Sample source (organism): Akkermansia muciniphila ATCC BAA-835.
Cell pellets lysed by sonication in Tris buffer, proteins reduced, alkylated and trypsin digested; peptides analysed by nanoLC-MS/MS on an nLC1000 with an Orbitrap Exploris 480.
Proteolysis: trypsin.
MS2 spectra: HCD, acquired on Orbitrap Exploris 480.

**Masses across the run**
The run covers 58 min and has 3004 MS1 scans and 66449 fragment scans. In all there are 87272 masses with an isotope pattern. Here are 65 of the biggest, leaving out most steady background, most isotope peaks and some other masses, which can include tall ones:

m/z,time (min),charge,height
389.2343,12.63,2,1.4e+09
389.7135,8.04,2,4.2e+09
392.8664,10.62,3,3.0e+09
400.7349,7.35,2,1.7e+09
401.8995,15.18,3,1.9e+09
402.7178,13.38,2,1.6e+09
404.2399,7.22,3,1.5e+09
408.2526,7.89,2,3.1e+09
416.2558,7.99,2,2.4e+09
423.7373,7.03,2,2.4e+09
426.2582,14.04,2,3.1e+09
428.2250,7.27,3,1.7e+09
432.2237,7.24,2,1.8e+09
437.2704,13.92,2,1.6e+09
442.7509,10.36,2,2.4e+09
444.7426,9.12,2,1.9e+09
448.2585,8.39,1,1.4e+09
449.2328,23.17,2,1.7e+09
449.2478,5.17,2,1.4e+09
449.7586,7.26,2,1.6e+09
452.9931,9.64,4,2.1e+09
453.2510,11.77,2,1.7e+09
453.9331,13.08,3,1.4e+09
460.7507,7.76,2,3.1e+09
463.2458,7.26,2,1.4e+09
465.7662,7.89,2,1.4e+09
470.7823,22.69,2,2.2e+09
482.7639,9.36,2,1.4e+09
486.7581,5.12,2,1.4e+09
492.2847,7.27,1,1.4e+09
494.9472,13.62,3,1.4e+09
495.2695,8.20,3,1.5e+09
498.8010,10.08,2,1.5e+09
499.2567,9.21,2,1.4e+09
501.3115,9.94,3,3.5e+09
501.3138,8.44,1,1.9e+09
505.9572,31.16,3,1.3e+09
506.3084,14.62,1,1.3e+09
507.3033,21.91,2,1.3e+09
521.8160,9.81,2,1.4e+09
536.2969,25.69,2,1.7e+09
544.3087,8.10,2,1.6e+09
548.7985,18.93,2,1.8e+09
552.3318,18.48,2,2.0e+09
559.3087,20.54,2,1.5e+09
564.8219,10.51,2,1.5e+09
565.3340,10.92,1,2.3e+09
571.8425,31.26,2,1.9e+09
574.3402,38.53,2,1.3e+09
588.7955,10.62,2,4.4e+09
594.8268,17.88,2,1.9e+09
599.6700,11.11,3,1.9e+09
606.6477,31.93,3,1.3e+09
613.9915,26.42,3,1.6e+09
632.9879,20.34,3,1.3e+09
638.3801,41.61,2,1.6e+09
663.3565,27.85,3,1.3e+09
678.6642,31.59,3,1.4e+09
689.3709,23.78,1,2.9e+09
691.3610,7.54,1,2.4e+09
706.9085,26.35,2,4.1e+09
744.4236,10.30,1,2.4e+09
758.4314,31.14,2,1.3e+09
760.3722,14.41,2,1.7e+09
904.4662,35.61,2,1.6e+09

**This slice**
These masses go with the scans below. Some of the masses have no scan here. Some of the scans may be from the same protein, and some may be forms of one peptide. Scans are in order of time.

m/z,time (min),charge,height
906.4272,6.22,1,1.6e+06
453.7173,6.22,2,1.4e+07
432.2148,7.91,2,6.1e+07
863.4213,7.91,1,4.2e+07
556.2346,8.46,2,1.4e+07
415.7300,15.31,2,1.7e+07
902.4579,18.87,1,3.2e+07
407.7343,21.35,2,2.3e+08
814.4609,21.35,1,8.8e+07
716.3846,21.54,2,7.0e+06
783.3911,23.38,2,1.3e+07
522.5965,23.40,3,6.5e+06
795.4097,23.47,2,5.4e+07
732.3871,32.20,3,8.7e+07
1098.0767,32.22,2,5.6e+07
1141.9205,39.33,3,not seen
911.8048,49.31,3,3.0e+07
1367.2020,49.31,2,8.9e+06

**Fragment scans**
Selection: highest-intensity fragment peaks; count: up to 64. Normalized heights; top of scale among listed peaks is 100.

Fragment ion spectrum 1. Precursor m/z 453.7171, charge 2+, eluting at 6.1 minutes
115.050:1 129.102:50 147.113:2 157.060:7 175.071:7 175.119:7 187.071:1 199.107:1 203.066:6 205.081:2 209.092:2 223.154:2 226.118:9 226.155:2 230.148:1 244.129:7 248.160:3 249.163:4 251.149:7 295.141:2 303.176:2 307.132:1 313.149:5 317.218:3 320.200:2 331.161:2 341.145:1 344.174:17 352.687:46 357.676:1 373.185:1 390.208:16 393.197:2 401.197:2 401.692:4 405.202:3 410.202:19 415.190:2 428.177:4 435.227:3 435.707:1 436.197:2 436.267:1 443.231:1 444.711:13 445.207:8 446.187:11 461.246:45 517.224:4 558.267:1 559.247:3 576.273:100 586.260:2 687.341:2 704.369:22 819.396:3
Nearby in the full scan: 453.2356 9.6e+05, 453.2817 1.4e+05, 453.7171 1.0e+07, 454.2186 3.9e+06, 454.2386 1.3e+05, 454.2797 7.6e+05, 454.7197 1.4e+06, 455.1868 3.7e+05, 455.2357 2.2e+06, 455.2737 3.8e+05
Leading candidate: SDKDASQR
Certainty: 99%
Source protein: Prepilin-type N-terminal cleavage/methylation domain-containing protein (Amuc_1525, B2ULF9)
Peak assignments: 175.119: y1, 303.176: y2, 390.208: y3, 461.246: y4, 576.273: y5, 704.369: y6, 352.687: y6++, 819.396: y7, 410.202: y7++, 203.066: b2, 331.161: b3, 446.187: b4, 517.224: b5, 373.185: y3-NH3, 443.231: y4-H2O, 558.267: y5-H2O, 559.247: y5-NH3, 687.341: y6-NH3, 344.174: y6-NH3++, 401.197: y7-H2O++, 401.692: y7-NH3++, 313.149: b3-H2O, 428.177: b4-H2O, 175.071: a2, 444.711: prec-H2O++, 445.207: prec-NH3++, 187.071: int DA, 244.129: int DK

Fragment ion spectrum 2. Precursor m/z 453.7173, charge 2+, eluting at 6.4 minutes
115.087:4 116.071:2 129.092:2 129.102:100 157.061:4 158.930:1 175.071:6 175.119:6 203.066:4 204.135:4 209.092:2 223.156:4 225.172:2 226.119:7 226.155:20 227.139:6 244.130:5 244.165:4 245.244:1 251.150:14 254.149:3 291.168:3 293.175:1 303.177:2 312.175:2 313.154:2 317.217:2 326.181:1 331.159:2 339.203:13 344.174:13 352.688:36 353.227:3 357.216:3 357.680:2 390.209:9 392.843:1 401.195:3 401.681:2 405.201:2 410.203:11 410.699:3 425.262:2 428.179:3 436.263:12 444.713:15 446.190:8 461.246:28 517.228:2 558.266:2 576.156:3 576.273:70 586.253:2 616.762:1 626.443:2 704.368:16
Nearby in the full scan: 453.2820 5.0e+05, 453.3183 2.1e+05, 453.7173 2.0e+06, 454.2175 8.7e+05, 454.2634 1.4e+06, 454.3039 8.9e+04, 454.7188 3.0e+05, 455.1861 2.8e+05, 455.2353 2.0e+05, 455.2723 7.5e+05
Same precursor as scan 1 and at about the same time. The peaks in common include that scan's y1, y2, y3, y4, y5, y6, y6++ and y7++.
Leading candidate: SDKDASQR
Certainty: 99%
Source protein: Prepilin-type N-terminal cleavage/methylation domain-containing protein (Amuc_1525, B2ULF9)
Peak assignments: 175.119: y1, 303.177: y2, 390.209: y3, 461.246: y4, 576.273: y5, 704.368: y6, 352.688: y6++, 410.203: y7++, 203.066: b2, 331.159: b3, 446.190: b4, 517.228: b5, 558.266: y5-H2O, 344.174: y6-NH3++, 401.195: y7-H2O++, 313.154: b3-H2O, 428.179: b4-H2O, 586.253: b6-H2O, 175.071: a2, 444.713: prec-H2O++, 244.130: int DK

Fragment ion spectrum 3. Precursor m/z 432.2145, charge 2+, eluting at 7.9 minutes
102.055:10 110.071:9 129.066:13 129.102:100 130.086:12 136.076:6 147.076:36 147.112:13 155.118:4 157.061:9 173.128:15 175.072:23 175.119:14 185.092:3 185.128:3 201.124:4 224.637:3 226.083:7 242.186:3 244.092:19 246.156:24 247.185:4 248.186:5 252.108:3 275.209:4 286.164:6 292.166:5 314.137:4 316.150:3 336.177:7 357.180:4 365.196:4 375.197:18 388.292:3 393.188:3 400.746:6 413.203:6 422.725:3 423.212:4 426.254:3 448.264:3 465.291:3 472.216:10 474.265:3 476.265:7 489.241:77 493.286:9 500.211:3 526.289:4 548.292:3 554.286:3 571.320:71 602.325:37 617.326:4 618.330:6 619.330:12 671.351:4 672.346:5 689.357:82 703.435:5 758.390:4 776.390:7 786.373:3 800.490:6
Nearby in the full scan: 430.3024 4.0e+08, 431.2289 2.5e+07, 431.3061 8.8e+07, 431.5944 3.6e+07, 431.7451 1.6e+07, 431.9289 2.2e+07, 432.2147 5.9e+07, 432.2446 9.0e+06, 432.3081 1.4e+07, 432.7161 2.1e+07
Leading candidate: SSSLNEAR
Certainty: 99%
Source protein: Prepilin-type N-terminal cleavage/methylation domain-containing protein (Amuc_1525, B2ULF9)
Peak assignments: 175.119: y1, 246.156: y2, 375.197: y3, 489.241: y4, 602.325: y5, 689.357: y6, 776.390: y7, 175.072: b2, 472.216: y4-NH3, 671.351: y6-H2O, 336.177: y6-H2O++, 157.061: b2-H2O, 244.092: b3-H2O, 357.180: b4-H2O, 147.076: a2, 423.212: prec-H2O++, 173.128: int SL-CO, 201.124: int SL, 102.055: E immonium
Likely interfering peptide: KINHPSEVLKK (3+, m/z 431.59): 147.112: y1, 242.186: b2, 275.209: y2, 388.292: y3, 493.286: b4, 703.435: y6, 800.490: y7

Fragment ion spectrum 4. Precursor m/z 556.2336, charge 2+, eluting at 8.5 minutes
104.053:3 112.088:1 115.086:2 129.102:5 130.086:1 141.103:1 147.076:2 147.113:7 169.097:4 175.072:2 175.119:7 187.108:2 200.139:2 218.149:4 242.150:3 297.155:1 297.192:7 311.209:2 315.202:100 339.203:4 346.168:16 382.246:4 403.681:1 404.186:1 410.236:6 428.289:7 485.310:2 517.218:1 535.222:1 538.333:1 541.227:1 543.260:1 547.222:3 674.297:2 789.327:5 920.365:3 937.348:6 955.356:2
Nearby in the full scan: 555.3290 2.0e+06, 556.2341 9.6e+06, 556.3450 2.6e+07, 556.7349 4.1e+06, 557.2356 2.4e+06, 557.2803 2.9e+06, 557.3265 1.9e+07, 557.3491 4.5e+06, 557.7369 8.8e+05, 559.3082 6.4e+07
Leading candidate: SSMDMRNDR
Certainty: 99%
Source protein: Prepilin-type N-terminal cleavage/methylation domain-containing protein (Amuc_1525, B2ULF9)
Peak assignments: 175.119: y1, 404.186: y3, 346.168: y5++, 403.681: y6++, 175.072: b2, 937.348: b8, 543.260: y4-NH3, 674.297: y5-NH3, 789.327: y6-NH3, 920.365: y7-NH3, 147.076: a2, 547.222: prec-H2O++, 517.218: int DMRN, 104.053: M immonium, 112.088: R-NH3 immonium

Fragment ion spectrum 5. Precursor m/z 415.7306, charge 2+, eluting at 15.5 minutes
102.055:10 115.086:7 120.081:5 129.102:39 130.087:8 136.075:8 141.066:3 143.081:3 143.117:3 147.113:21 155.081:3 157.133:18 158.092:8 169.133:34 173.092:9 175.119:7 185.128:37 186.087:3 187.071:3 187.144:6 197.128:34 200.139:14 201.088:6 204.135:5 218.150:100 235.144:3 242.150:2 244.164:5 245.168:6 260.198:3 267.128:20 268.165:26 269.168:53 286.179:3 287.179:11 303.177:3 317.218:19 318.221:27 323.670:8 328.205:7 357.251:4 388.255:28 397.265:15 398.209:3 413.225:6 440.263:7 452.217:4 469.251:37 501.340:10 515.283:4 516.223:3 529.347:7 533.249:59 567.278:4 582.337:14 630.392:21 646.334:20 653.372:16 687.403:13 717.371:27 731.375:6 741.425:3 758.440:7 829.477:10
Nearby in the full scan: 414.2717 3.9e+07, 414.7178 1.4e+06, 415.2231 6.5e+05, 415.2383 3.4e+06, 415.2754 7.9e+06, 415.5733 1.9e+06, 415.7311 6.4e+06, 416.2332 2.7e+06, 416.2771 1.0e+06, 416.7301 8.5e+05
Leading candidate: IALPM[+15.9949]NR
Certainty: 98%
Source protein: Prepilin-type N-terminal cleavage/methylation domain-containing protein (Amuc_1525, B2ULF9)
Peak assignments: 175.119: y1, 533.249: y4, 267.128: y4++, 646.334: y5, 323.670: y5++, 717.371: y6, 185.128: b2, 158.092: y1-NH3, 469.251: y4-CH4SO, 516.223: y4-NH3, 582.337: y5-CH4SO, 653.372: y6-CH4SO, 157.133: a2
Likely interfering peptide: AAGEIAGLK (2+, m/z 415.24): 143.081: b2, 147.113: y1, 260.198: y2, 317.218: y3, 388.255: y4, 501.340: y5, 687.403: y7, 758.440: y8

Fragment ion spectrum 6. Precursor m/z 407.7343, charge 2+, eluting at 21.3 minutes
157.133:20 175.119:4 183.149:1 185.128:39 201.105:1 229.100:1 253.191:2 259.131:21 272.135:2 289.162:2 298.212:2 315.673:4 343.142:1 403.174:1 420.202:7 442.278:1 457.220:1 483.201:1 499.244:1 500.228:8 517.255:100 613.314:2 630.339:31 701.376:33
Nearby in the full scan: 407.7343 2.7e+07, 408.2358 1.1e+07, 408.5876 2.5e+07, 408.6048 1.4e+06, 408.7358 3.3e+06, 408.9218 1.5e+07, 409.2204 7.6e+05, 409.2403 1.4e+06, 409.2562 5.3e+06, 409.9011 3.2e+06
Compared with scan 5, this peptide measures about 15.99 Da lighter. The peaks in common include that scan's b2 and y1. Moved by the same mass, divided by the ion's charge: that scan's y4 to 517.255, y4++ to 259.131, y5 to 630.339, y5++ to 315.673, y6 to 701.376.
Leading candidate: IALPMNR
Certainty: 99%
Source protein: Prepilin-type N-terminal cleavage/methylation domain-containing protein (Amuc_1525, B2ULF9)
Peak assignments: 175.119: y1, 289.162: y2, 420.202: y3, 517.255: y4, 259.131: y4++, 630.339: y5, 315.673: y5++, 701.376: y6, 185.128: b2, 298.212: b3, 272.135: y2-NH3, 403.174: y3-NH3, 499.244: y4-H2O, 500.228: y4-NH3, 613.314: y5-NH3, 157.133: a2, 201.105: int PM-CO, 229.100: int PM, 343.142: int PMN

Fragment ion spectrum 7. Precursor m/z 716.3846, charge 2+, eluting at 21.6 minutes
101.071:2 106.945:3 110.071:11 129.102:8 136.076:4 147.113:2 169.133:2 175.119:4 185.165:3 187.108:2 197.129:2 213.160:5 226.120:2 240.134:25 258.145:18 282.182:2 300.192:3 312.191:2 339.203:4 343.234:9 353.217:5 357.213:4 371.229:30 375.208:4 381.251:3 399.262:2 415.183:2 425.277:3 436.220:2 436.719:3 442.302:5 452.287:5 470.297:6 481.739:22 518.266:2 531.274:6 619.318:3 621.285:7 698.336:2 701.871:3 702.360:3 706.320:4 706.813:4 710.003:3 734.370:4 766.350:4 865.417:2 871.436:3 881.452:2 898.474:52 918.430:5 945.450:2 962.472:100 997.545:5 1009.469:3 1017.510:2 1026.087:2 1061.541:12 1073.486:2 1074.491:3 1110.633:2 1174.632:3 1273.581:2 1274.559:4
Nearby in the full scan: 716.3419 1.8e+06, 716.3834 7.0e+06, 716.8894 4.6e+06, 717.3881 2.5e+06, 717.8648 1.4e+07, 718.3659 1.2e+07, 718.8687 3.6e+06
Leading candidate: ASVLVPVM[+15.9949]TTGANR
Certainty: 99%
Source protein: Prepilin-type N-terminal cleavage/methylation domain-containing protein (Amuc_1525, B2ULF9)
Peak assignments: 175.119: y1, 518.266: y5, 619.318: y6, 766.350: y7, 865.417: y8, 962.472: y9, 481.739: y9++, 1061.541: y10, 531.274: y10++, 1174.632: y11, 258.145: b3, 371.229: b4, 470.297: b5, 898.474: y9-CH4SO, 945.450: y9-NH3, 1110.633: y11-CH4SO, 240.134: b3-H2O, 353.217: b4-H2O, 452.287: b5-H2O, 997.545: b10-H2O, 343.234: a4, 442.302: a5, 169.133: int VP-CO, 185.165: int VL-CO, 187.108: int SV, 197.129: int VP, 213.160: int VL, 282.182: int SVL-H2O, 300.192: int SVL, 399.262: int SVLV

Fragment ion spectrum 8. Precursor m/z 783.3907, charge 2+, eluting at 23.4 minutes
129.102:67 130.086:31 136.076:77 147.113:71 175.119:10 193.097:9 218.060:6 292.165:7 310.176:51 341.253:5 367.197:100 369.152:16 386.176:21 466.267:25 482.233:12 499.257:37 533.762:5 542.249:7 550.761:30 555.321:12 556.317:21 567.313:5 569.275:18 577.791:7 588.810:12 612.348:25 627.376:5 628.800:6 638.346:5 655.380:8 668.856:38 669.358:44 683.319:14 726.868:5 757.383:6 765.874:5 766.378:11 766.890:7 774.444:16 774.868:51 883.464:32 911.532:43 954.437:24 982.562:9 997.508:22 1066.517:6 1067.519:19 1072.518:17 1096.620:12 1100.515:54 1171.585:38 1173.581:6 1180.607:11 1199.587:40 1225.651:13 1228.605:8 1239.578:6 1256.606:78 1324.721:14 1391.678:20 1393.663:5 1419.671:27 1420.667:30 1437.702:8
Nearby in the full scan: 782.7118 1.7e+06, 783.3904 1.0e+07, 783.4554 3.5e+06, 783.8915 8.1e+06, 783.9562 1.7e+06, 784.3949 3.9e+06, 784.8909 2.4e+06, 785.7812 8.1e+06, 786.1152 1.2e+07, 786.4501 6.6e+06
Leading candidate: NDRIIGDVNCVGYK
Certainty: 99%
Source protein: Prepilin-type N-terminal cleavage/methylation domain-containing protein (Amuc_1525, B2ULF9)
Peak assignments: 147.113: y1, 310.176: y2, 367.197: y3, 466.267: y4, 569.275: y5, 683.319: y6, 954.437: y9, 1067.519: y10, 1180.607: y11, 668.856: y12++, 386.176: b3, 499.257: b4, 612.348: b5, 883.464: b8, 997.508: b9, 1100.515: b10, 550.761: b10++, 1199.587: b11, 1256.606: b12, 628.800: b12++, 1419.671: b13, 129.102: y1-H2O, 130.086: y1-NH3, 292.165: y2-H2O, 369.152: b3-NH3, 482.233: b4-NH3, 766.378: b7-H2O, 542.249: b10-NH3++, 1239.578: b12-NH3, 1072.518: a10, 1171.585: a11, 1228.605: a12, 1391.678: a13, 218.060: int NC, 136.076: Y immonium, 669.358: y12++ 13C, 1420.667: b13 13C

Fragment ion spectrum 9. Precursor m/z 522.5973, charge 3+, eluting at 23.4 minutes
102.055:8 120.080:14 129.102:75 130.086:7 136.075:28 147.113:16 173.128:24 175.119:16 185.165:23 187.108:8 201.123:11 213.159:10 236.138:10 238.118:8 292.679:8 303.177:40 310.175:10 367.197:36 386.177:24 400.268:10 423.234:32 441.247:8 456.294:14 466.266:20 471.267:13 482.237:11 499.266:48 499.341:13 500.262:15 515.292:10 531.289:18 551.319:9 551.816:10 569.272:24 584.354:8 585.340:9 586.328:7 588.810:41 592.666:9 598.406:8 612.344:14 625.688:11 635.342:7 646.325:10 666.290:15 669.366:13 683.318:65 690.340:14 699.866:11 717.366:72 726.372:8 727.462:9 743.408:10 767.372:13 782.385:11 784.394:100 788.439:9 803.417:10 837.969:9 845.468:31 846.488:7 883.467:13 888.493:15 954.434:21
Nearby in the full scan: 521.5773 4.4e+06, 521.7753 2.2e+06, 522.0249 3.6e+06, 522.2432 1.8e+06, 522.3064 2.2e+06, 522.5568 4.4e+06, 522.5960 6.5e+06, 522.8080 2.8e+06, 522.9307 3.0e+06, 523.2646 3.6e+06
Same neutral mass as scan 8, at another charge and at about the same time. Shared peaks include scan 8's b8, y1, y2, y3, y4, y5, y6 and y9.
Leading candidate: NDRIIGDVNCVGYK
Certainty: 99%
Source protein: Prepilin-type N-terminal cleavage/methylation domain-containing protein (Amuc_1525, B2ULF9)
Peak assignments: 147.113: y1, 310.175: y2, 367.197: y3, 466.266: y4, 569.272: y5, 683.318: y6, 782.385: y7, 954.434: y9, 726.372: y13++, 386.177: b3, 499.266: b4, 612.344: b5, 669.366: b6, 784.394: b7, 883.467: b8, 129.102: y1-H2O, 130.086: y1-NH3, 666.290: y6-NH3, 717.366: y13-H2O++, 482.237: b4-NH3, 767.372: b7-NH3, 471.267: a4, 584.354: a5, 136.075: Y immonium

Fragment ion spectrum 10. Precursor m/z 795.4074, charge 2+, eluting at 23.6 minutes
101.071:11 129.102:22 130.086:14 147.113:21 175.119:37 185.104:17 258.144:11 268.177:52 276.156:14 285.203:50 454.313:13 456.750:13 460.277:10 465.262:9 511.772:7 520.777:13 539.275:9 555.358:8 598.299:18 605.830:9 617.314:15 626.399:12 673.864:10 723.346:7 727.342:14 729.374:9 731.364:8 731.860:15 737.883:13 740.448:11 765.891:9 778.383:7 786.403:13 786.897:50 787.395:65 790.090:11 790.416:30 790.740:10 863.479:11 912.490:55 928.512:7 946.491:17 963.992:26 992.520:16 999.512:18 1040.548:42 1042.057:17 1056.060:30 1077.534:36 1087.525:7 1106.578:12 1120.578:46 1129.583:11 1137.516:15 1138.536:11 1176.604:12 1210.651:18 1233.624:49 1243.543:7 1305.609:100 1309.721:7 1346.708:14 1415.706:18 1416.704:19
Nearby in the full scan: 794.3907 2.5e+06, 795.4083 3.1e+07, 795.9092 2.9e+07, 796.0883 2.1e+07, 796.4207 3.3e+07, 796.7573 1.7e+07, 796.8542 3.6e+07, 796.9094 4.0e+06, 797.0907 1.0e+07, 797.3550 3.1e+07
Leading candidate: KRPAPSPEEFFER
Certainty: 99%
Source protein: Prepilin-type N-terminal cleavage/methylation domain-containing protein (Amuc_1525, B2ULF9)
Peak assignments: 175.119: y1, 598.299: y4, 727.342: y5, 1137.516: y9, 1305.609: y11, 731.364: y12++, 285.203: b2, 863.479: b8, 992.520: b9, 1415.706: b12, 268.177: b2-NH3, 786.403: prec-H2O++, 786.897: prec-NH3++, 731.860: y12++ 13C, 787.395: prec-NH3++ 13C, 1416.704: b12 13C
Likely interfering peptide: VRVVTANGDQLGVMNTRDALEK (3+, m/z 796.09): 147.113: y1, 276.156: y2, 454.313: b4, 460.277: y4, 555.358: b5, 626.399: b6, 912.490: b9, 946.491: y8, 1040.548: b10, 1077.534: y9, 1176.604: y10, 1210.651: b12, 1233.624: y11, 1309.721: b13, 1346.708: y12

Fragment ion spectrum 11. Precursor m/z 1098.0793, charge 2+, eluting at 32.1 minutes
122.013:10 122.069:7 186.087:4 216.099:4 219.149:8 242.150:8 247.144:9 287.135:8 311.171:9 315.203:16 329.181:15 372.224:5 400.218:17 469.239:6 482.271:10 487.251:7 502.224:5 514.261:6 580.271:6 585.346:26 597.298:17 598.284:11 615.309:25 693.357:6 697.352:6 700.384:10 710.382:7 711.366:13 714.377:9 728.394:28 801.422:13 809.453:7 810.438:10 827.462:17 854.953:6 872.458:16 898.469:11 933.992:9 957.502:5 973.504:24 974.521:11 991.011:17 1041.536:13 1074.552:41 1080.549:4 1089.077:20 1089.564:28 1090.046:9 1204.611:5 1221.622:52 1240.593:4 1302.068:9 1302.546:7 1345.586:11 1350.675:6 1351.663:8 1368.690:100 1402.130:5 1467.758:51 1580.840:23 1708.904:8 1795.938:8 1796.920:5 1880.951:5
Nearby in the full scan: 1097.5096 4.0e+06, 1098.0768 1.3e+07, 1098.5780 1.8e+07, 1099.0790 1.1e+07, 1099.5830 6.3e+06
Leading candidate: ITNASQLVFFTTATDRNPAK
Certainty: 99%
Source protein: Prepilin-type N-terminal cleavage/methylation domain-containing protein (Amuc_1525, B2ULF9)
Peak assignments: 315.203: y3, 585.346: y5, 801.422: y7, 872.458: y8, 973.504: y9, 1074.552: y10, 1221.622: y11, 1368.690: y12, 1467.758: y13, 1580.840: y14, 1708.904: y15, 854.953: y15++, 1795.938: y16, 898.469: y16++, 933.992: y17++, 991.011: y18++, 1041.536: y19++, 329.181: b3, 400.218: b4, 487.251: b5, 615.309: b6, 728.394: b7, 827.462: b8, 1880.951: b17, 1350.675: y12-H2O, 1351.663: y12-NH3, 311.171: b3-H2O, 469.239: b5-H2O, 597.298: b6-H2O, 598.284: b6-NH3, 710.382: b7-H2O, 711.366: b7-NH3, 809.453: b8-H2O, 810.438: b8-NH3, 957.502: b9-NH3, 372.224: a4, 1089.077: prec-H2O++, 1089.564: prec-NH3++, 186.087: int NA, 216.099: int TN, 219.149: int VF-CO, 242.150: int QL, 247.144: int VF, 287.135: int TNA

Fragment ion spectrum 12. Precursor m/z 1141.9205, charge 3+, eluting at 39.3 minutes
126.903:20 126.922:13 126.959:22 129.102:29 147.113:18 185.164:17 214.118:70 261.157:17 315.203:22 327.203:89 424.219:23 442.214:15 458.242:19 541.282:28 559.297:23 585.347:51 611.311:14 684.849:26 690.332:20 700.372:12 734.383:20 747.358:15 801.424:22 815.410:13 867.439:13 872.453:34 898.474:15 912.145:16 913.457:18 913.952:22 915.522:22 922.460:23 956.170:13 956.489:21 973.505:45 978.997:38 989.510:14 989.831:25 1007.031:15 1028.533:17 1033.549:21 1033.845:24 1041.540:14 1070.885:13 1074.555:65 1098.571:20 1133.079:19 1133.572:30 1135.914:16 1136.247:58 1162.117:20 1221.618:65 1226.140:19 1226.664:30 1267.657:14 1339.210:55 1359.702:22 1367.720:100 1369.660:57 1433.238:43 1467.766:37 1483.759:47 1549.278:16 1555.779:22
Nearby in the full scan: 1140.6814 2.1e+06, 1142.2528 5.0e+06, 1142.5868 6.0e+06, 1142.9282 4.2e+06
Against scan 11, the neutral mass is about 1228.60 Da heavier. Shared peaks include scan 11's y7, y8, y9, y10, y11, y13, y16++ and y19++.
Leading candidate: VNLMTMGPEGAKITNASQLVFFTTATDRNPAK
Certainty: 99%
Source protein: Prepilin-type N-terminal cleavage/methylation domain-containing protein (Amuc_1525, B2ULF9)
Peak assignments: 147.113: y1, 315.203: y3, 585.347: y5, 700.372: y6, 801.424: y7, 872.453: y8, 973.505: y9, 1074.555: y10, 1221.618: y11, 611.311: y11++, 684.849: y12++, 1467.766: y13, 734.383: y13++, 898.474: y16++, 1041.540: y19++, 1162.117: y21++, 1339.210: y25++, 1367.720: y26++, 1433.238: y27++, 1483.759: y28++, 1549.278: y29++, 1070.885: y30+++, 214.118: b2, 327.203: b3, 458.242: b4, 559.297: b5, 690.332: b6, 747.358: b7, 922.460: b18++, 978.997: b19++, 1028.533: b20++, 1226.140: b23++, 129.102: y1-H2O, 956.489: y9-NH3, 541.282: b5-H2O, 913.457: b18-H2O++, 913.952: b18-NH3++, 1267.657: b24-H2O++, 1135.914: prec-H2O+++, 1136.247: prec-NH3+++

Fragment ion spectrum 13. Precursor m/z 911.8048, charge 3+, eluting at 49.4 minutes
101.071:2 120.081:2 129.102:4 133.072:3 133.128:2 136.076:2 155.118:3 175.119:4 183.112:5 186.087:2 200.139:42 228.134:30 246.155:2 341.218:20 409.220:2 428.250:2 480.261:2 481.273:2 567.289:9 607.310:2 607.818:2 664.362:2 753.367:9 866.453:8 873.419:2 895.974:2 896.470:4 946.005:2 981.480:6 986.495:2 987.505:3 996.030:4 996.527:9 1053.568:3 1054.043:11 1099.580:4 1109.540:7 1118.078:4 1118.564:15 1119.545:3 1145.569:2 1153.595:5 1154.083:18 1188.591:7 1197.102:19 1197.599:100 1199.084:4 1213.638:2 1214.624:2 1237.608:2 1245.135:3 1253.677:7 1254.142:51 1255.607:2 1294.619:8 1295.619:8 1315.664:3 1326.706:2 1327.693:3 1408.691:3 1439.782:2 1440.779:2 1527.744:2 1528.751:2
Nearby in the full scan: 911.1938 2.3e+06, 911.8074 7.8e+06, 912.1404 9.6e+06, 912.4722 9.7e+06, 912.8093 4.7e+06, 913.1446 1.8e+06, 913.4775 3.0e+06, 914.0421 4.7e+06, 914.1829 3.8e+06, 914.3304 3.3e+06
Leading candidate: NLISAEDTVRNLLGQQDLWSAYAR
Certainty: 99%
Source protein: Prepilin-type N-terminal cleavage/methylation domain-containing protein (Amuc_1525, B2ULF9)
Peak assignments: 175.119: y1, 246.155: y2, 409.220: y3, 480.261: y4, 567.289: y5, 753.367: y6, 866.453: y7, 981.480: y8, 1109.540: y9, 1237.608: y10, 1294.619: y11, 895.974: y15++, 996.030: y17++, 1118.078: y19++, 1153.595: y20++, 1197.102: y21++, 228.134: b2, 341.218: b3, 428.250: b4, 1099.580: b10, 1213.638: b11, 607.310: b11++, 1326.706: b12, 1439.782: b13, 987.505: y17-NH3++, 1188.591: y21-NH3++, 1245.135: y22-NH3++, 481.273: b5-H2O, 1118.564: b20-H2O++, 1154.083: b21-H2O++, 200.139: a2, 186.087: int GQ, 101.071: Q immonium, 136.076: Y immonium, 1295.619: y11 13C, 1440.779: b13 13C

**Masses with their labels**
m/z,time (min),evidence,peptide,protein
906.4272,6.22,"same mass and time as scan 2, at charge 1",SDKDASQR,Prepilin-type N-terminal cleavage/methylation domain-containing protein (B2ULF9)
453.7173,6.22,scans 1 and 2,SDKDASQR,Prepilin-type N-terminal cleavage/methylation domain-containing protein (B2ULF9)
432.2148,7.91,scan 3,SSSLNEAR,Prepilin-type N-terminal cleavage/methylation domain-containing protein (B2ULF9)
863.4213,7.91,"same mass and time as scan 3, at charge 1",SSSLNEAR,Prepilin-type N-terminal cleavage/methylation domain-containing protein (B2ULF9)
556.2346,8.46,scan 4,SSMDMRNDR,Prepilin-type N-terminal cleavage/methylation domain-containing protein (B2ULF9)
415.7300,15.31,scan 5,IALPM[+15.9949]NR,Prepilin-type N-terminal cleavage/methylation domain-containing protein (B2ULF9)
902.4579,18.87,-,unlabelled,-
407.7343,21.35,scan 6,IALPMNR,Prepilin-type N-terminal cleavage/methylation domain-containing protein (B2ULF9)
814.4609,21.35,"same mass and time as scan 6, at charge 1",IALPMNR,Prepilin-type N-terminal cleavage/methylation domain-containing protein (B2ULF9)
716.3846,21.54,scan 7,ASVLVPVM[+15.9949]TTGANR,Prepilin-type N-terminal cleavage/methylation domain-containing protein (B2ULF9)
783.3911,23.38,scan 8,NDRIIGDVNCVGYK,Prepilin-type N-terminal cleavage/methylation domain-containing protein (B2ULF9)
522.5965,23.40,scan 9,NDRIIGDVNCVGYK,Prepilin-type N-terminal cleavage/methylation domain-containing protein (B2ULF9)
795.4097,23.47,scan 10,KRPAPSPEEFFER,Prepilin-type N-terminal cleavage/methylation domain-containing protein (B2ULF9)
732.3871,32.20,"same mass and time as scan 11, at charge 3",ITNASQLVFFTTATDRNPAK,Prepilin-type N-terminal cleavage/methylation domain-containing protein (B2ULF9)
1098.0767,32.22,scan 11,ITNASQLVFFTTATDRNPAK,Prepilin-type N-terminal cleavage/methylation domain-containing protein (B2ULF9)
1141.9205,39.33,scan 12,VNLMTMGPEGAKITNASQLVFFTTATDRNPAK,Prepilin-type N-terminal cleavage/methylation domain-containing protein (B2ULF9)
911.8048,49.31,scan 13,NLISAEDTVRNLLGQQDLWSAYAR,Prepilin-type N-terminal cleavage/methylation domain-containing protein (B2ULF9)
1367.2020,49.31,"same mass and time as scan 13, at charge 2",NLISAEDTVRNLLGQQDLWSAYAR,Prepilin-type N-terminal cleavage/methylation domain-containing protein (B2ULF9)

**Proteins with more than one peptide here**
- Scans 1, 2, 3, 4, 5, 6, 7, 8, 9, 10, 11, 12 and 13: 10 peptides of Prepilin-type N-terminal cleavage/methylation domain-containing protein (Amuc_1525, B2ULF9). These scans cover residues 104-163, 190-213, 252-273, 329-341 and 350-356 of its 356 residues.